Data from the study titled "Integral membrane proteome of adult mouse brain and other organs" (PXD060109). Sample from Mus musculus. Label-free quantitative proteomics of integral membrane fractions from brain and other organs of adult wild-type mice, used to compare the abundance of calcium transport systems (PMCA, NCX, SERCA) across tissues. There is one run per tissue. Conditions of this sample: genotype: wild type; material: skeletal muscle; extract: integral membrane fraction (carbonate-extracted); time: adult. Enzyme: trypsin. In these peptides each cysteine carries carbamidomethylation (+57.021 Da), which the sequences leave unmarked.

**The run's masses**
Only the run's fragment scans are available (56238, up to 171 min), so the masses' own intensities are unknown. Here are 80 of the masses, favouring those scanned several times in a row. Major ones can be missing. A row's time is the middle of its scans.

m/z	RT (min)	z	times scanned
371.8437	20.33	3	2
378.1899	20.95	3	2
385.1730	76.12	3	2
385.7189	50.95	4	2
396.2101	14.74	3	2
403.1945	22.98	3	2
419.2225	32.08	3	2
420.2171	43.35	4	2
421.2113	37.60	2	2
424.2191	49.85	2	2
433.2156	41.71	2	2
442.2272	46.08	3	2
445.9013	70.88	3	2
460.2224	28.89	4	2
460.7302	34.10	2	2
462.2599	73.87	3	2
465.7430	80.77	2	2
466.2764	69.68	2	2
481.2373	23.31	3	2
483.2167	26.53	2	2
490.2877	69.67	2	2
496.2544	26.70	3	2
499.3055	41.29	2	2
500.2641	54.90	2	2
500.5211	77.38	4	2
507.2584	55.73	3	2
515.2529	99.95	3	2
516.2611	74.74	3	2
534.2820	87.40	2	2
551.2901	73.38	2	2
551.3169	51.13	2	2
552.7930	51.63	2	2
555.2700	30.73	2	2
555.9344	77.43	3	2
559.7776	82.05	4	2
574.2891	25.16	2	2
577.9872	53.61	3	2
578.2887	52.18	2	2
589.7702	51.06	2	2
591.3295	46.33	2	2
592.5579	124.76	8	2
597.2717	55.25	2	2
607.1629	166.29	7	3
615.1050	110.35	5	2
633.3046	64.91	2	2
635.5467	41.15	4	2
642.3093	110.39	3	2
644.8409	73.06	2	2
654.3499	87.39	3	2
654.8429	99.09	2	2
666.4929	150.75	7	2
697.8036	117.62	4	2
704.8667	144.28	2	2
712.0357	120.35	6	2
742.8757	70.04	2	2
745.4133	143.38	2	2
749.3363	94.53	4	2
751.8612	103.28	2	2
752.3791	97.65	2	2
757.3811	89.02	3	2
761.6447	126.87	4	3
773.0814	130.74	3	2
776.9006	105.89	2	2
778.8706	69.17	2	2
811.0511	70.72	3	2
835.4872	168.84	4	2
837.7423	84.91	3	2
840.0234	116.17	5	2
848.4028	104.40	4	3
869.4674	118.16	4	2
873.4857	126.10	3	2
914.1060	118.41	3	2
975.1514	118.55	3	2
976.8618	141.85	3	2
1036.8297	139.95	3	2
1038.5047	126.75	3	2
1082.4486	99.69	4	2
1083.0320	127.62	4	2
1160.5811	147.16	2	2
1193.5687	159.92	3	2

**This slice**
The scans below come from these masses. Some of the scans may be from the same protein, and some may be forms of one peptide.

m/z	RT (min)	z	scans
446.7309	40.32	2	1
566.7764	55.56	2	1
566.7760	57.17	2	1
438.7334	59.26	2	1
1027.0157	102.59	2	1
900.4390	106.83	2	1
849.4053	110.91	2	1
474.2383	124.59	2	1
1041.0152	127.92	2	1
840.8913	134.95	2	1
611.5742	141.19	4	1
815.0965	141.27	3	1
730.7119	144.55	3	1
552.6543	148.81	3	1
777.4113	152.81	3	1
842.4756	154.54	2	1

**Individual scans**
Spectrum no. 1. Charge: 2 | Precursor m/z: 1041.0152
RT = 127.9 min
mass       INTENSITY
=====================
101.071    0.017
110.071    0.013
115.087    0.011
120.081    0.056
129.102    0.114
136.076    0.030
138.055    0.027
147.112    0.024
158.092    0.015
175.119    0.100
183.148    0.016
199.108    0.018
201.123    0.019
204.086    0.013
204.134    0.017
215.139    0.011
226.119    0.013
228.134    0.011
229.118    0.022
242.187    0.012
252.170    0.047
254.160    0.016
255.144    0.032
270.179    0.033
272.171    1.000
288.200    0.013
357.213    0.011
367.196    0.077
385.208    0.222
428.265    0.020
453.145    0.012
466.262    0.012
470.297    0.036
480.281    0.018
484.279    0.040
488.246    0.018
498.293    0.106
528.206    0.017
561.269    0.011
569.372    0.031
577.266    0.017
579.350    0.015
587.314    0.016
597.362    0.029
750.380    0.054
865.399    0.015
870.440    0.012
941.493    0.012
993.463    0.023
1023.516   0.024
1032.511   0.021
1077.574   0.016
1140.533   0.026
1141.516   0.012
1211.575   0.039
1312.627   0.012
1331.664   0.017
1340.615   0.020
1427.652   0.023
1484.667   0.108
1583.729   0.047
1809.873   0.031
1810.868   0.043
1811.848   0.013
Suggested sequence: (fo)-LKDIVGSEAFQDYVTDPR
Chance of being right: 85%
Not ruled out: none found
From: Ryanodine receptor 1 (Ryr1, E9PZQ0)
Peak labels:
ion	m/z
y1	175.119
y2	272.171
y4	488.246
y5	587.314
y6	750.380
y7	865.399
y8	993.463
y9	1140.533
y10	1211.575
y11	1340.615
y12	1427.652
y13	1484.667
y14	1583.729
y16	1811.848
b2	270.179
b3	385.208
b4	498.293
b5	597.362
b9	941.493
b12	1331.664
b16	1809.873
y1-NH3	158.092
y2-H2O	254.160
y2-NH3	255.144
b2-H2O	252.170
b3-H2O	367.196
b4-H2O	480.281
b5-H2O	579.350
a2	242.187
a3	357.213
a4	470.297
prec-NH3++	1032.511
VT internal	201.123
DI internal	229.118
imm. Q	101.071
imm. F	120.081
imm. Y	136.076
b16 M+1	1810.868

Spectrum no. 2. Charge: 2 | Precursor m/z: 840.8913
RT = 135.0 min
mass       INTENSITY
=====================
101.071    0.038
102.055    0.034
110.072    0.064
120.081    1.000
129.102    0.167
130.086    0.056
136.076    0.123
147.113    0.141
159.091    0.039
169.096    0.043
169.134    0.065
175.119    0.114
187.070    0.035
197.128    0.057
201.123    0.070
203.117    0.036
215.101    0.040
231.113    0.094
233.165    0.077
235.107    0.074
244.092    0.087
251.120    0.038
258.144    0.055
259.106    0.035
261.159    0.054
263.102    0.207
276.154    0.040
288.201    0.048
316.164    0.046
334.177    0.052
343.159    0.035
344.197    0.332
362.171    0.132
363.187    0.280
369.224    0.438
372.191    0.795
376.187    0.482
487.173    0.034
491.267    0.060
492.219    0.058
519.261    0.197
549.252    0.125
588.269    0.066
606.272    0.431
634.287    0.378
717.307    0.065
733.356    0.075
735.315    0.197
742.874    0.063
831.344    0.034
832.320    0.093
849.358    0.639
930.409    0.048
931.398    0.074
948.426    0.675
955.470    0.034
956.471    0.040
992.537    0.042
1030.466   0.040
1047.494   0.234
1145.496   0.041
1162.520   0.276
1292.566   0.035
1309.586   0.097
Suggested sequence: (pyro)-QFIFDVVNEGGESEK
Chance of being right: 99%
Not ruled out: none found
From: Ryanodine receptor 1 (Ryr1, E9PZQ0)
Peak labels:
ion	m/z
y1	147.113
y2	276.154
y3	363.187
y5	549.252
y6	606.272
y7	735.315
y8	849.358
y9	948.426
y10	1047.494
y11	1162.520
y12	1309.586
b2	259.106
b3	372.191
b4	519.261
b5	634.287
b6	733.356
y1-H2O	129.102
y1-NH3	130.086
y2-H2O	258.144
y7-H2O	717.307
y8-H2O	831.344
y9-H2O	930.409
y9-NH3	931.398
y10-NH3	1030.466
y11-NH3	1145.496
y12-NH3	1292.566
a2	231.113
a3	344.197
a4	491.267
EG internal	187.070
DV internal	215.101
FI-CO internal	233.165
FD-CO internal	235.107
NE internal	244.092
FI internal	261.159
FD internal	263.102
VNE internal	343.159
FDV internal	362.171
IFD internal	376.187
imm. Q	101.071
imm. E	102.055
imm. F	120.081

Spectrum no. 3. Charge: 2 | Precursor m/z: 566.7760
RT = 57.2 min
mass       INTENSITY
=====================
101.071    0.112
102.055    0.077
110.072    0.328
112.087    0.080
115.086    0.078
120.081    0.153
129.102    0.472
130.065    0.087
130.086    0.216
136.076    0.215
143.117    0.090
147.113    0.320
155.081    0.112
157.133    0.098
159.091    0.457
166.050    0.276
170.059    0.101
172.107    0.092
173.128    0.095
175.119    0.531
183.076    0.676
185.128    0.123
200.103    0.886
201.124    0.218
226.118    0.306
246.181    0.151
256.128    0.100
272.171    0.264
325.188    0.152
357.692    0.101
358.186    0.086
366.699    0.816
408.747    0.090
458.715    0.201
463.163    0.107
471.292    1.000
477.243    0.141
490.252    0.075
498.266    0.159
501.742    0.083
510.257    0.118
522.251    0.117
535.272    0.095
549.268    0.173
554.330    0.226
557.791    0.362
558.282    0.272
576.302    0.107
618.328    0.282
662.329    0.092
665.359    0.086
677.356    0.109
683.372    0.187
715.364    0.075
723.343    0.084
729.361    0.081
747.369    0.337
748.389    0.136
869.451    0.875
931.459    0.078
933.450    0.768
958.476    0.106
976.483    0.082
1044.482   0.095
Suggested sequence: AQWEM(ox)PQVK
Chance of being right: 99%
Not ruled out: none found
From: Ryanodine receptor 1 (Ryr1, E9PZQ0)
Peak labels:
ion	m/z
y1	147.113
y2	246.181
y4	471.292
y5	618.328
y6	747.369
y7	933.450
b2	200.103
y1-H2O	129.102
y1-NH3	130.086
y5-CH4SO	554.330
y6-CH4SO	683.372
y6-H2O	729.361
y7-CH4SO	869.451
y7-NH3++	458.715
y8-NH3	1044.482
y8-H2O++	522.251
b2-NH3	183.076
a2	172.107
a3	358.186
PQV internal	325.188
WEM(ox) internal	463.163
imm. Q	101.071
imm. E	102.055
imm. W	159.091

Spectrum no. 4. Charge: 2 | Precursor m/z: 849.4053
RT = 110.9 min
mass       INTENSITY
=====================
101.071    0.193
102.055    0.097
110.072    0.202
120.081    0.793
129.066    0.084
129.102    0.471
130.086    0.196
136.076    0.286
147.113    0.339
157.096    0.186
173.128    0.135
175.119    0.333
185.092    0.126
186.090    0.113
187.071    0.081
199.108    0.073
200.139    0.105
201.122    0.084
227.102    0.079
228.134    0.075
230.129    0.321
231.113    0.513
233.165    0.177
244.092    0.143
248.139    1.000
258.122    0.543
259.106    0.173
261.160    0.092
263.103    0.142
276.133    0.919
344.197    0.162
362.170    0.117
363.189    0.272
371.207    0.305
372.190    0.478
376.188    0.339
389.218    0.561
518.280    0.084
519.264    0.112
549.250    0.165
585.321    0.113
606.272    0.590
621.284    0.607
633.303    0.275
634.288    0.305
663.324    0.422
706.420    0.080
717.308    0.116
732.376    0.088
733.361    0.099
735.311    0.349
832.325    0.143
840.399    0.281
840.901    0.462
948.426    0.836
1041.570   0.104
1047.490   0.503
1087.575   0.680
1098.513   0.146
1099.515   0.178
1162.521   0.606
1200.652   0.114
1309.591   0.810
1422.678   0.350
Relative to scan 2, this peptide measures about 17.03 Da heavier. Shared peaks include that scan's y3, y5, y6, y7, y9, y10, y11 and y12. Shifted by that mass: scan 2's b2 to 276.133, b3 to 389.218.
Suggested sequence: QFIFDVVNEGGESEK
Chance of being right: 99%
Not ruled out: none found
From: Ryanodine receptor 1 (Ryr1, E9PZQ0)
Peak labels:
ion	m/z
y1	147.113
y3	363.189
y5	549.250
y6	606.272
y7	735.311
y9	948.426
y10	1047.490
y11	1162.521
y12	1309.591
b2	276.133
b3	389.218
y1-H2O	129.102
y1-NH3	130.086
y7-H2O	717.308
y8-NH3	832.325
b2-H2O	258.122
b2-NH3	259.106
b3-H2O	371.207
b3-NH3	372.190
b4-H2O	518.280
b4-NH3	519.264
b5-H2O	633.303
b5-NH3	634.288
b6-H2O	732.376
b6-NH3	733.361
a1	101.071
a2	248.139
prec-H2O++	840.399
EG internal	187.071
FI-CO internal	233.165
NE internal	244.092
FI internal	261.160
FD internal	263.103
FDV internal	362.170
IFD internal	376.188
imm. E	102.055
imm. F	120.081
prec-H2O++ M+1	840.901

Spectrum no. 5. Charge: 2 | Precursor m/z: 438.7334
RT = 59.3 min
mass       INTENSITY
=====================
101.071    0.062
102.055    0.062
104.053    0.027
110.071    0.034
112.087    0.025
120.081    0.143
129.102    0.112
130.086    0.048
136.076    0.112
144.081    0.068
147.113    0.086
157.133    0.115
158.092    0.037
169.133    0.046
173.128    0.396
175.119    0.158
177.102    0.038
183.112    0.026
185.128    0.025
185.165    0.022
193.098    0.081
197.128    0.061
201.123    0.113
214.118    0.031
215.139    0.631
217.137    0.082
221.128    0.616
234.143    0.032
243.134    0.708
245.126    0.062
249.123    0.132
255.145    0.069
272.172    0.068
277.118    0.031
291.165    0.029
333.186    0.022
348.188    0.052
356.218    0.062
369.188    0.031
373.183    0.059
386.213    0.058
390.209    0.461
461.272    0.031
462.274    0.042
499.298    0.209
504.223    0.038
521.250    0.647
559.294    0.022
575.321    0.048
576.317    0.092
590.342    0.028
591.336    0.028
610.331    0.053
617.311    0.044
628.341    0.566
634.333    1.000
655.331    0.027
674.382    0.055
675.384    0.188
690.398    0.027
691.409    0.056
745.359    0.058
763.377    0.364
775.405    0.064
Suggested sequence: IEIMGASR
Chance of being right: 99%
Not ruled out: none found
From: Ryanodine receptor 1 (Ryr1, E9PZQ0)
Peak labels:
ion	m/z
y1	175.119
y3	333.186
y4	390.209
y5	521.250
y6	634.333
y7	763.377
b2	243.134
b3	356.218
y1-NH3	158.092
y2-NH3	245.126
y4-NH3	373.183
y5-NH3	504.223
y6-NH3	617.311
y7-H2O	745.359
a2	215.139
imm. E	102.055
imm. M	104.053
imm. R-NH3	112.087

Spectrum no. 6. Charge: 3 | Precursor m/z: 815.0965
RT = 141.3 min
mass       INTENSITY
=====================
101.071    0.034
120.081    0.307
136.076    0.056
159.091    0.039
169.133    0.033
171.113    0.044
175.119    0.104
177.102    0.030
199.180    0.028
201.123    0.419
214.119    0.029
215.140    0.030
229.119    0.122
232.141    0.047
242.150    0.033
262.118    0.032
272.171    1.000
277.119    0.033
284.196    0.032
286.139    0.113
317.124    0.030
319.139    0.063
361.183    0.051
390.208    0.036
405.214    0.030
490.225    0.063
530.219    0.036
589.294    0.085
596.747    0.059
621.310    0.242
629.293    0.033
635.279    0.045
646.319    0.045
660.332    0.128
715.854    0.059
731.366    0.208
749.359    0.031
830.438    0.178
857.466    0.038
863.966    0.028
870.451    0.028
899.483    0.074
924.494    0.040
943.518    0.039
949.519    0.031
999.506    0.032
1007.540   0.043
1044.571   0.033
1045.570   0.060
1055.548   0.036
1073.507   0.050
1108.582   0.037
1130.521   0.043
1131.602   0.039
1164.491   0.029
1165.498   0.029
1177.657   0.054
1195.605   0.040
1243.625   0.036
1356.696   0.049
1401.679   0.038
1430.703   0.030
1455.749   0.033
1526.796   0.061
Suggested sequence: DIGFNVAVLLTNLSEHVPHDPR
Chance of being right: 90%
Not ruled out: none found
From: Ryanodine receptor 1 (Ryr1, E9PZQ0)
Peak labels:
ion	m/z
y1	175.119
y2	272.171
y5	621.310
y9	1073.507
y12	1401.679
y15++	863.966
y16++	899.483
b2	229.119
b3	286.139
b6	646.319
b5-NH3	530.219
b6-NH3	629.293
a2	201.123
IG internal	171.113
NV internal	214.119
LT internal	215.140
FN internal	262.118
AVL internal	284.196
GFN internal	319.139
imm. F	120.081
Probably mixed in: TASEM(ox)VLADDNFSTIVAAVEEGR, 3+, precursor 814.39. Ions: y2 232.141, y3 361.183, y4 490.225, y5 589.294, y6 660.332, y7 731.366, y8 830.438, y9 943.518, y10 1044.571, y11 1131.602

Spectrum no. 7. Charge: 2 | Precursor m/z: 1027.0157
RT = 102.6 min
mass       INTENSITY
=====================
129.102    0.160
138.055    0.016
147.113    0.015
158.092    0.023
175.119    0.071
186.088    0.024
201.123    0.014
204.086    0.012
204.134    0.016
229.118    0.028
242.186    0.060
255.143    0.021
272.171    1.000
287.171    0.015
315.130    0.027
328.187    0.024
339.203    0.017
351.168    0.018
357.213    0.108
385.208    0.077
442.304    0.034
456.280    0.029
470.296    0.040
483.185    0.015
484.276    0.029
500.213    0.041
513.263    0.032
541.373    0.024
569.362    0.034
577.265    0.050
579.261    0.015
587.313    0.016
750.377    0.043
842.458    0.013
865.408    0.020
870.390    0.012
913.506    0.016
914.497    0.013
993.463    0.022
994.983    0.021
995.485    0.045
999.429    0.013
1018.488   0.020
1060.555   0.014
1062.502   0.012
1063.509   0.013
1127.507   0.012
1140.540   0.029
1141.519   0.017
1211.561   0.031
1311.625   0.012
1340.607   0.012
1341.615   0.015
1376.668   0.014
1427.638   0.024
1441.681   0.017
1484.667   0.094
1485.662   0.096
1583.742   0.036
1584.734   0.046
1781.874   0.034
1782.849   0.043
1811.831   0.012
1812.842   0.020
Relative to scan 1, the neutral mass is about 28.00 Da lighter. Shared peaks include that scan's y8, y9, y10, y11, y12, y13, y14 and y16. Moved by the same mass: scan 1's b2 to 242.186, b3 to 357.213, b4 to 470.296, b5 to 569.362, b9 to 913.506.
Suggested sequence: LKDIVGSEAFQDYVTDPR
Chance of being right: 99%
Not ruled out: none found
From: Ryanodine receptor 1 (Ryr1, E9PZQ0)
Peak labels:
ion	m/z
y1	175.119
y2	272.171
y5	587.313
y6	750.377
y7	865.408
y8	993.463
y9	1140.540
y10	1211.561
y11	1340.607
y12	1427.638
y13	1484.667
y14	1583.742
y16	1811.831
b2	242.186
b3	357.213
b4	470.296
b5	569.362
b8	842.458
b9	913.506
b10	1060.555
b16	1781.874
y1-NH3	158.092
y2-NH3	255.143
b3-H2O	339.203
a4	442.304
a5	541.373
prec-NH3++	1018.488
VT internal	201.123
DI internal	229.118
DIV internal	328.187
DIVG internal	385.208
KDIV internal	456.280
y11 M+1	1341.615
y13 M+1	1485.662
y14 M+1	1584.734
y16 M+1	1812.842
Probably mixed in: NAENAIEALKEYEPEM(ox)GK, 2+, precursor 1026.48. Ions: y1 147.113, b2 186.088, y2 204.134, b3 315.130, y3 351.168, b5 500.213, y5 577.265

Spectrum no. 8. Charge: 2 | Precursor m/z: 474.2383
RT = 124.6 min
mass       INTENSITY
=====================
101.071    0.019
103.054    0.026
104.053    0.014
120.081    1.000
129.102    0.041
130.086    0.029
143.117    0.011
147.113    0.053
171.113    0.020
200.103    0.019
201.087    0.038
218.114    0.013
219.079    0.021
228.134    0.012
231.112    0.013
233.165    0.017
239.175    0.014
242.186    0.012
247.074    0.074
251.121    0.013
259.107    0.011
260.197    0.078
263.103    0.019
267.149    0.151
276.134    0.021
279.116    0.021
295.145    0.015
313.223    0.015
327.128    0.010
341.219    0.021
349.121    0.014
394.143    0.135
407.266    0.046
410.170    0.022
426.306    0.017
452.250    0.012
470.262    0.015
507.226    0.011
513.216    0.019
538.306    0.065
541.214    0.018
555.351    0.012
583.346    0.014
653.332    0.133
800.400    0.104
Suggested sequence: FFDMFLK
Chance of being right: 99%
Not ruled out: none found
From: Ryanodine receptor 1 (Ryr1, E9PZQ0) (or a close relative)
Peak labels:
ion	m/z
y1	147.113
y2	260.197
y3	407.266
y4	538.306
y5	653.332
y6	800.400
b2	295.145
b3	410.170
b4	541.214
y1-H2O	129.102
y1-NH3	130.086
y2-H2O	242.186
a2	267.149
a4	513.216
DM-CO internal	219.079
DM internal	247.074
MF-CO internal	251.121
FD internal	263.103
MF internal	279.116
FDM internal	394.143
DMFL internal	507.226
imm. M	104.053
imm. F	120.081

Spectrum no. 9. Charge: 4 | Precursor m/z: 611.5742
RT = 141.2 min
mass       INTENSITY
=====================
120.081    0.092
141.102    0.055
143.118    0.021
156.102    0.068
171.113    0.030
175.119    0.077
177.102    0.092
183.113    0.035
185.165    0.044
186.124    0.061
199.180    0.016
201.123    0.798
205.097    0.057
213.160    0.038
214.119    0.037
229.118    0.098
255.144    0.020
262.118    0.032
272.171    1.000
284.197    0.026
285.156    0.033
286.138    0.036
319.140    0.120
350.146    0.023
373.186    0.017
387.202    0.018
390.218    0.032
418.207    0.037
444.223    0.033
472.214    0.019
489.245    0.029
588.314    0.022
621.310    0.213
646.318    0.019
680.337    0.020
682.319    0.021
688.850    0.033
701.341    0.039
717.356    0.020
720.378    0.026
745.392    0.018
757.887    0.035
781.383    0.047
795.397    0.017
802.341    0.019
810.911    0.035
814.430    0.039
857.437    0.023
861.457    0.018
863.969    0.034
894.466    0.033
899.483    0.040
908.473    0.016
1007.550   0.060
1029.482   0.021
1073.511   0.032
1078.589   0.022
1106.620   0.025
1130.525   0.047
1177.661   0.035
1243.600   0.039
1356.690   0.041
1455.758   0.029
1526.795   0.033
Same neutral mass as scan 6, at another charge and at about the same time. Recurring here: scan 6's b3, b6, y1, y2, y5, y9, y15++ and y16++.
Suggested sequence: DIGFNVAVLLTNLSEHVPHDPR
Chance of being right: 99%
Not ruled out: none found
From: Ryanodine receptor 1 (Ryr1, E9PZQ0)
Peak labels:
ion	m/z
y1	175.119
y2	272.171
y3	387.202
y5	621.310
y6	720.378
y7	857.437
y9	1073.511
y12++	701.341
y13++	757.887
y14++	814.430
y15++	863.969
y16++	899.483
b2	229.118
b3	286.138
b6	646.318
b7	717.356
y2-NH3	255.144
a2	201.123
IG-CO internal	143.118
IG internal	171.113
GF-CO internal	177.102
VL-CO internal	185.165
NV-CO internal	186.124
GF internal	205.097
VL internal	213.160
NV internal	214.119
FN internal	262.118
AVL internal	284.197
NVA internal	285.156
GFN internal	319.140
PHD internal	350.146
GFNV internal	418.207
imm. F	120.081

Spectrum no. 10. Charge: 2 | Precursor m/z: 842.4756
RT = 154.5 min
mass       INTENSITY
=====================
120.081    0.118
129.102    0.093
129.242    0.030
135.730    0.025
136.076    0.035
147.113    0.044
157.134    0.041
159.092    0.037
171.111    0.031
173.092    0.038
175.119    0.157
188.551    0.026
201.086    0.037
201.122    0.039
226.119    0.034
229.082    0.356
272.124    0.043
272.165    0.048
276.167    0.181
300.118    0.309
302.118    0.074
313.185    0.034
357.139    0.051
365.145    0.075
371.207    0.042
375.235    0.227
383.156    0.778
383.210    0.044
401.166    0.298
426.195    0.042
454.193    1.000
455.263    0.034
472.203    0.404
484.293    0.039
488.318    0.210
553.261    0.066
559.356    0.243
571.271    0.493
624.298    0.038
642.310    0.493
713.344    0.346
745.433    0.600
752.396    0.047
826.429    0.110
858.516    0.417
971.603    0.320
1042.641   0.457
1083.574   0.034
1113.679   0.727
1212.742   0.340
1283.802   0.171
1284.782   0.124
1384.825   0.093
Suggested sequence: (fo)-EAATAVAALLWALVTR
Chance of being right: 90%
Not ruled out: none found
From: Ryanodine receptor 1 (Ryr1, E9PZQ0)
Peak labels:
ion	m/z
y1	175.119
y2	276.167
y3	375.235
y4	488.318
y5	559.356
y6	745.433
y7	858.516
y8	971.603
y9	1042.641
y10	1113.679
y11	1212.742
y13	1384.825
b2	229.082
b3	300.118
b4	401.166
b5	472.203
b6	571.271
b7	642.310
b8	713.344
b9	826.429
b4-H2O	383.156
b5-H2O	454.193
b6-H2O	553.261
b7-H2O	624.298
a2	201.086
a3	272.124
AV internal	171.111
AT internal	173.092
VT internal	201.122
AVAA internal	313.185
LWA internal	371.207
ALLW internal	484.293
imm. W	159.092

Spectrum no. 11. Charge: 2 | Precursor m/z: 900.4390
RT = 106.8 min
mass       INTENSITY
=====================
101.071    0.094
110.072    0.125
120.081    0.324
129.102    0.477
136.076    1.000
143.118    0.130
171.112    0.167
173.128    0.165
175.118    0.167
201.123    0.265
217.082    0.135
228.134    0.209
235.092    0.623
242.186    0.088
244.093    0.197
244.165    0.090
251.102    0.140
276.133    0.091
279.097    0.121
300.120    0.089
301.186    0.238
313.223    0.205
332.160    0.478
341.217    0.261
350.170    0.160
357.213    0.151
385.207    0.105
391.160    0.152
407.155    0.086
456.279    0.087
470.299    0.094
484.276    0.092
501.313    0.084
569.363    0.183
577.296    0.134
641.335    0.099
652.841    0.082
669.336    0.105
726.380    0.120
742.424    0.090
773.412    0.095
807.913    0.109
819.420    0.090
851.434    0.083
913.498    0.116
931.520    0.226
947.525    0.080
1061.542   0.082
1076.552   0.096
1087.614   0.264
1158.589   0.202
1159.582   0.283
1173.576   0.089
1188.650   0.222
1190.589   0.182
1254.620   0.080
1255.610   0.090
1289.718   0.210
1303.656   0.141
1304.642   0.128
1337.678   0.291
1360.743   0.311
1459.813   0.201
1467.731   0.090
Compared with scan 7, the neutral mass is about 253.15 Da lighter. The peaks in common include scan 7's b2, b3, b4, b5 and b9.
Suggested sequence: LKDIVGSEAFQDYVTD
Chance of being right: 90%
Not ruled out: none found
From: Ryanodine receptor 1 (Ryr1, E9PZQ0)
Peak labels:
ion	m/z
y2	235.092
b2	242.186
b3	357.213
b4	470.299
b5	569.363
b9	913.498
b12	1303.656
y2-H2O	217.082
DIVG internal	385.207
FQD internal	391.160
QDY internal	407.155
KDIV internal	456.279
imm. Q	101.071
imm. F	120.081
imm. Y	136.076

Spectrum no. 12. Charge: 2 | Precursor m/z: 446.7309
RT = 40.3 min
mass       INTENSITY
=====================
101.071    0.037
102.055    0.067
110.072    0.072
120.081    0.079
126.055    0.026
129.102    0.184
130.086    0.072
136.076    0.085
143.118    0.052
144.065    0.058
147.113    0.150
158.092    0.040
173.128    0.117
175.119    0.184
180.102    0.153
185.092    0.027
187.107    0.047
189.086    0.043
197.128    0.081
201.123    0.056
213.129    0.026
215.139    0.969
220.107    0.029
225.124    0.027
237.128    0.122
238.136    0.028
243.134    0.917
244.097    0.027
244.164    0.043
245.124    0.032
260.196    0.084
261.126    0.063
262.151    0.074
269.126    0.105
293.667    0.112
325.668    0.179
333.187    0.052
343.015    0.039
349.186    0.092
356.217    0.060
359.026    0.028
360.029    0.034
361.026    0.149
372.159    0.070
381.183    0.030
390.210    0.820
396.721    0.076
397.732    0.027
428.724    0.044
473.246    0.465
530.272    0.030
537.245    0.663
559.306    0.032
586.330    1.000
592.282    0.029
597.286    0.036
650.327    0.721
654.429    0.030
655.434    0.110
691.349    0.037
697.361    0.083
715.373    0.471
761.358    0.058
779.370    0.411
Against scan 5, this peptide measures about 16.00 Da heavier. The peaks in common include scan 5's b2, b3, y1, y3 and y4. Shifted by that mass: that scan's y5 to 537.245, y6 to 650.327, y7 to 779.370.
Suggested sequence: IEIM(ox)GASR
Chance of being right: 99%
Not ruled out: none found
From: Ryanodine receptor 1 (Ryr1, E9PZQ0)
Peak labels:
ion	m/z
y1	175.119
y2	262.151
y3	333.187
y4	390.210
y5	537.245
y5++	269.126
y6	650.327
y6++	325.668
y7	779.370
b2	243.134
b3	356.217
y1-NH3	158.092
y2-NH3	245.124
y5-CH4SO	473.246
y5-CH4SO++	237.128
y6-CH4SO	586.330
y6-CH4SO++	293.667
y7-CH4SO	715.373
y7-H2O	761.358
y7-H2O++	381.183
b2-H2O	225.124
a2	215.139
IM(ox) internal	261.126
imm. E	102.055

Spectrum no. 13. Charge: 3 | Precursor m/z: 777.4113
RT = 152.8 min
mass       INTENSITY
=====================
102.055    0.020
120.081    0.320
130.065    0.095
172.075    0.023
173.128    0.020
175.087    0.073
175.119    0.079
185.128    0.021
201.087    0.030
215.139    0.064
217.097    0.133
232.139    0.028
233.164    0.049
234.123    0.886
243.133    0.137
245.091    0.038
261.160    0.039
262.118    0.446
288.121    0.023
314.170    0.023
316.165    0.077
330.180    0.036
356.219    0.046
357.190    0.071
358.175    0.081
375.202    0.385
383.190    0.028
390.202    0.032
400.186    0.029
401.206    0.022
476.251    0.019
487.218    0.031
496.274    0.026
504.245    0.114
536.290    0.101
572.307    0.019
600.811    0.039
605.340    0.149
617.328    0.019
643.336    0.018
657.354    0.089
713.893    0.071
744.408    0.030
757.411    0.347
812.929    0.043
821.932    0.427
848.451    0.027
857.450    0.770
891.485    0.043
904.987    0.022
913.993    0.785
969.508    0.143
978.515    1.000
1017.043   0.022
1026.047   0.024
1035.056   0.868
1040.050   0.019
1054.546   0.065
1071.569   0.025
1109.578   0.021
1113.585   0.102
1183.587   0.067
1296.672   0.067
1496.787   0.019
Suggested sequence: NFLELAESILEYFRPYLGR
Chance of being right: 99%
Not ruled out: none found
From: Ryanodine receptor 1 (Ryr1, E9PZQ0)
Peak labels:
ion	m/z
y1	175.119
y2	232.139
y5	605.340
y8	1071.569
y8++	536.290
y9++	600.811
y10++	657.354
y11++	713.893
y12++	757.411
y13++	821.932
y14++	857.450
y15++	913.993
y16++	978.515
y17++	1035.056
b2	262.118
b3	375.202
b4	504.245
b5	617.328
y6-NH3	744.408
y7-NH3	891.485
y8-NH3	1054.546
y9-NH3	1183.587
y10-NH3	1296.672
y12-NH3	1496.787
y13-H2O++	812.929
y14-H2O++	848.451
y15-H2O++	904.987
y16-H2O++	969.508
y17-H2O++	1026.047
b2-NH3	245.091
b3-H2O	357.190
b3-NH3	358.175
b4-NH3	487.218
b10-NH3	1113.585
a2	234.123
a4	476.251
LA internal	185.128
AE internal	201.087
LE-CO internal	215.139
FL-CO internal	233.164
LE internal	243.133
FL internal	261.160
AES internal	288.121
ELA internal	314.170
LEL internal	356.219
FLE internal	390.202
LAES internal	401.206
imm. E	102.055
imm. F	120.081

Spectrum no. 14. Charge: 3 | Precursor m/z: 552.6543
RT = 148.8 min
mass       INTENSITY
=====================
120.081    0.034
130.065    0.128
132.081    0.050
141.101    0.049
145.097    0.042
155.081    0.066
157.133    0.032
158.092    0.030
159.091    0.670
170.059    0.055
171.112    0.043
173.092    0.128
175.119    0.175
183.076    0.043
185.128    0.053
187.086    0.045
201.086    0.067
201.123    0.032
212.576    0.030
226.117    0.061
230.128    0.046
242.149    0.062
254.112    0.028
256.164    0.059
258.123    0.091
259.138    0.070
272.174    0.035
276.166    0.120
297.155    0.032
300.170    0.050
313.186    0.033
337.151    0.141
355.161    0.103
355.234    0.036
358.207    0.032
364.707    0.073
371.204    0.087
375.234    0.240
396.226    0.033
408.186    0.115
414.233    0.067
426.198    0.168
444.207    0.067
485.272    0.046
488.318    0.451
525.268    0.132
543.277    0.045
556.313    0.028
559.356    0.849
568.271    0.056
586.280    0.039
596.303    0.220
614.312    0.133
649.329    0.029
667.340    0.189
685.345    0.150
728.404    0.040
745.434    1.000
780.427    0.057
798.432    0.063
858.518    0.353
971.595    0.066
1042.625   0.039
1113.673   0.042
Against scan 10, the neutral mass is about 28.00 Da lighter. Recurring here: scan 10's y2, y3, y4, y5, y6, y7, y8 and y10. Moved by the same mass: that scan's b2 to 201.086, b5 to 444.207, b6 to 543.277, b7 to 614.312, b8 to 685.345.
Suggested sequence: EAATAVAALLWALVTR
Chance of being right: 99%
Not ruled out: none found
From: Ryanodine receptor 1 (Ryr1, E9PZQ0)
Peak labels:
ion	m/z
y1	175.119
y2	276.166
y3	375.234
y4	488.318
y5	559.356
y6	745.434
y7	858.518
y8	971.595
y10	1113.673
b2	201.086
b5	444.207
b6	543.277
b7	614.312
b8	685.345
b9	798.432
y1-NH3	158.092
y2-NH3	259.138
y3-NH3	358.207
y6-NH3	728.404
y6-NH3++	364.707
b2-H2O	183.076
b3-H2O	254.112
b4-H2O	355.161
b5-H2O	426.198
b6-H2O	525.268
b7-H2O	596.303
b8-H2O	667.340
b9-H2O	780.427
a2	173.092
AL-CO internal	157.133
AV internal	171.112
AL internal	185.128
VT internal	201.123
WA-CO internal	230.128
AVA internal	242.149
AAL internal	256.164
WA internal	258.123
LW-CO internal	272.174
LW internal	300.170
AVAA internal	313.186
VAAL internal	355.234
LWA internal	371.204
imm. W	159.091

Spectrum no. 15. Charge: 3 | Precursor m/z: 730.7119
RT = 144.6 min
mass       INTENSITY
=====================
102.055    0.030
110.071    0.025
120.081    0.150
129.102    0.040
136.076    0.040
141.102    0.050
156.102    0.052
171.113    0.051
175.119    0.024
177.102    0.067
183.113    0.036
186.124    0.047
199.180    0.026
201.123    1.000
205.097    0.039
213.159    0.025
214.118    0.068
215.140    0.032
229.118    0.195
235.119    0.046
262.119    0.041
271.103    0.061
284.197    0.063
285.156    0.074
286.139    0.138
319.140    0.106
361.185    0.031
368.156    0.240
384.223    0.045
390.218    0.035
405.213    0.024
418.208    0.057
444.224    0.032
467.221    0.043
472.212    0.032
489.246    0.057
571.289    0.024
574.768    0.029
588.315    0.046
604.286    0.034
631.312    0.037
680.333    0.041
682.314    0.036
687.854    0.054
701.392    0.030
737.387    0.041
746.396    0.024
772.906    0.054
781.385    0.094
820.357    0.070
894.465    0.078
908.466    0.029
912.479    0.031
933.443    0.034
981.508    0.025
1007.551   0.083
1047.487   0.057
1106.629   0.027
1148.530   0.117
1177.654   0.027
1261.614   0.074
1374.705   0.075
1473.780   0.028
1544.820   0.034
Relative to scan 6, this peptide measures about 253.15 Da lighter. The peaks in common include that scan's b2 and b3. Moved by the same mass, divided by the ion's charge: that scan's y5 to 368.156 (y3 here), y9 to 820.357 (y7 here), y12 to 1148.530 (y10 here), y15++ to 737.387 (y13++ here), y16++ to 772.906 (y14++ here).
Suggested sequence: DIGFNVAVLLTNLSEHVPHD
Chance of being right: 99%
Not ruled out: none found
From: Ryanodine receptor 1 (Ryr1, E9PZQ0)
Peak labels:
ion	m/z
y2	271.103
y3	368.156
y4	467.221
y5	604.286
y7	820.357
y8	933.443
y9	1047.487
y10	1148.530
y10++	574.768
y11	1261.614
y11++	631.312
y12	1374.705
y12++	687.854
y13	1473.780
y13++	737.387
y14	1544.820
y14++	772.906
y18++	981.508
b2	229.118
b3	286.139
b9-NH3	912.479
a2	201.123
IG internal	171.113
GF-CO internal	177.102
NV-CO internal	186.124
GF internal	205.097
VL internal	213.159
NV internal	214.118
LT internal	215.140
PH internal	235.119
FN internal	262.119
AVL internal	284.197
NVA internal	285.156
GFN internal	319.140
FNV internal	361.185
NVAV internal	384.223
GFNV internal	418.208
imm. E	102.055
imm. H	110.071
imm. F	120.081

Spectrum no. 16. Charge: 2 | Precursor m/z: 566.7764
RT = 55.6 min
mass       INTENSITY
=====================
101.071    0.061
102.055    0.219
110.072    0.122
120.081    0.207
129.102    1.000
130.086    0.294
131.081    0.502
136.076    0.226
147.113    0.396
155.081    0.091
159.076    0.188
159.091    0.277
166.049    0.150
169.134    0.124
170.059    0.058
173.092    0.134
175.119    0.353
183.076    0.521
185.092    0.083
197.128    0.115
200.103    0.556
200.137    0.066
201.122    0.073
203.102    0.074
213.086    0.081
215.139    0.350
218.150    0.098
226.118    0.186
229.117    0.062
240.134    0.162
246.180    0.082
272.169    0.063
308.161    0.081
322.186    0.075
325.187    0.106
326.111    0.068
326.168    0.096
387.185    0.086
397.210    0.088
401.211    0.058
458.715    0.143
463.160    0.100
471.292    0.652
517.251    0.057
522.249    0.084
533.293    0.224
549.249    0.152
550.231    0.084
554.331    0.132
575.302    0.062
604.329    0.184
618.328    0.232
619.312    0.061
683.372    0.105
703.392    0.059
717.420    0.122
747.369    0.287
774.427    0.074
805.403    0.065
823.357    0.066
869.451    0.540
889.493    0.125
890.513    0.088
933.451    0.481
The same precursor as scan 3, but 2 min earlier. Recurring here: that scan's b2, y1, y2, y4, y5, y6 and y7.
Suggested sequence: AQWEM(ox)PQVK
Chance of being right: 99%
Not ruled out: none found
From: Ryanodine receptor 1 (Ryr1, E9PZQ0)
Peak labels:
ion	m/z
y1	147.113
y2	246.180
y4	471.292
y5	618.328
y6	747.369
y7	933.451
b2	200.103
y1-H2O	129.102
y1-NH3	130.086
y5-CH4SO	554.331
y6-CH4SO	683.372
y7-CH4SO	869.451
y7-NH3++	458.715
y8-H2O++	522.249
b2-NH3	183.076
PQV internal	325.187
imm. Q	101.071
imm. E	102.055
imm. W	159.091

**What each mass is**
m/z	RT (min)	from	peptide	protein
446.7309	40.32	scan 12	IEIM(ox)GASR	Ryr1
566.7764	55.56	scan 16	AQWEM(ox)PQVK	Ryr1
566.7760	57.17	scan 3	AQWEM(ox)PQVK	Ryr1
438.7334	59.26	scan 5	IEIMGASR	Ryr1
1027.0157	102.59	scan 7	LKDIVGSEAFQDYVTDPR	Ryr1
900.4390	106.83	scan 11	LKDIVGSEAFQDYVTD	Ryr1
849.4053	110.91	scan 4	QFIFDVVNEGGESEK	Ryr1
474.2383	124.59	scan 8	FFDMFLK	Ryr1 (or a close relative)
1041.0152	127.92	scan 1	(fo)-LKDIVGSEAFQDYVTDPR	Ryr1
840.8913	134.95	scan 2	(pyro)-QFIFDVVNEGGESEK	Ryr1
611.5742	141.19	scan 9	DIGFNVAVLLTNLSEHVPHDPR	Ryr1
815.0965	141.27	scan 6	DIGFNVAVLLTNLSEHVPHDPR	Ryr1
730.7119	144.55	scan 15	DIGFNVAVLLTNLSEHVPHD	Ryr1
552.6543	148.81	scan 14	EAATAVAALLWALVTR	Ryr1
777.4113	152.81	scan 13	NFLELAESILEYFRPYLGR	Ryr1
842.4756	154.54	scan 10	(fo)-EAATAVAALLWALVTR	Ryr1

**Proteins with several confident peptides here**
- Scans 1, 2, 3, 4, 5, 6, 7, 8, 9, 10, 11, 12, 13, 14, 15 and 16: 10 peptides of Ryanodine receptor 1 (Ryr1, E9PZQ0). These scans cover residues 4064-4088, 4141-4162, 4165-4191, 4206-4214, 4219-4233 and 4324-4339 of its 5035 residues. 1 of the peptides could also come from a close relative.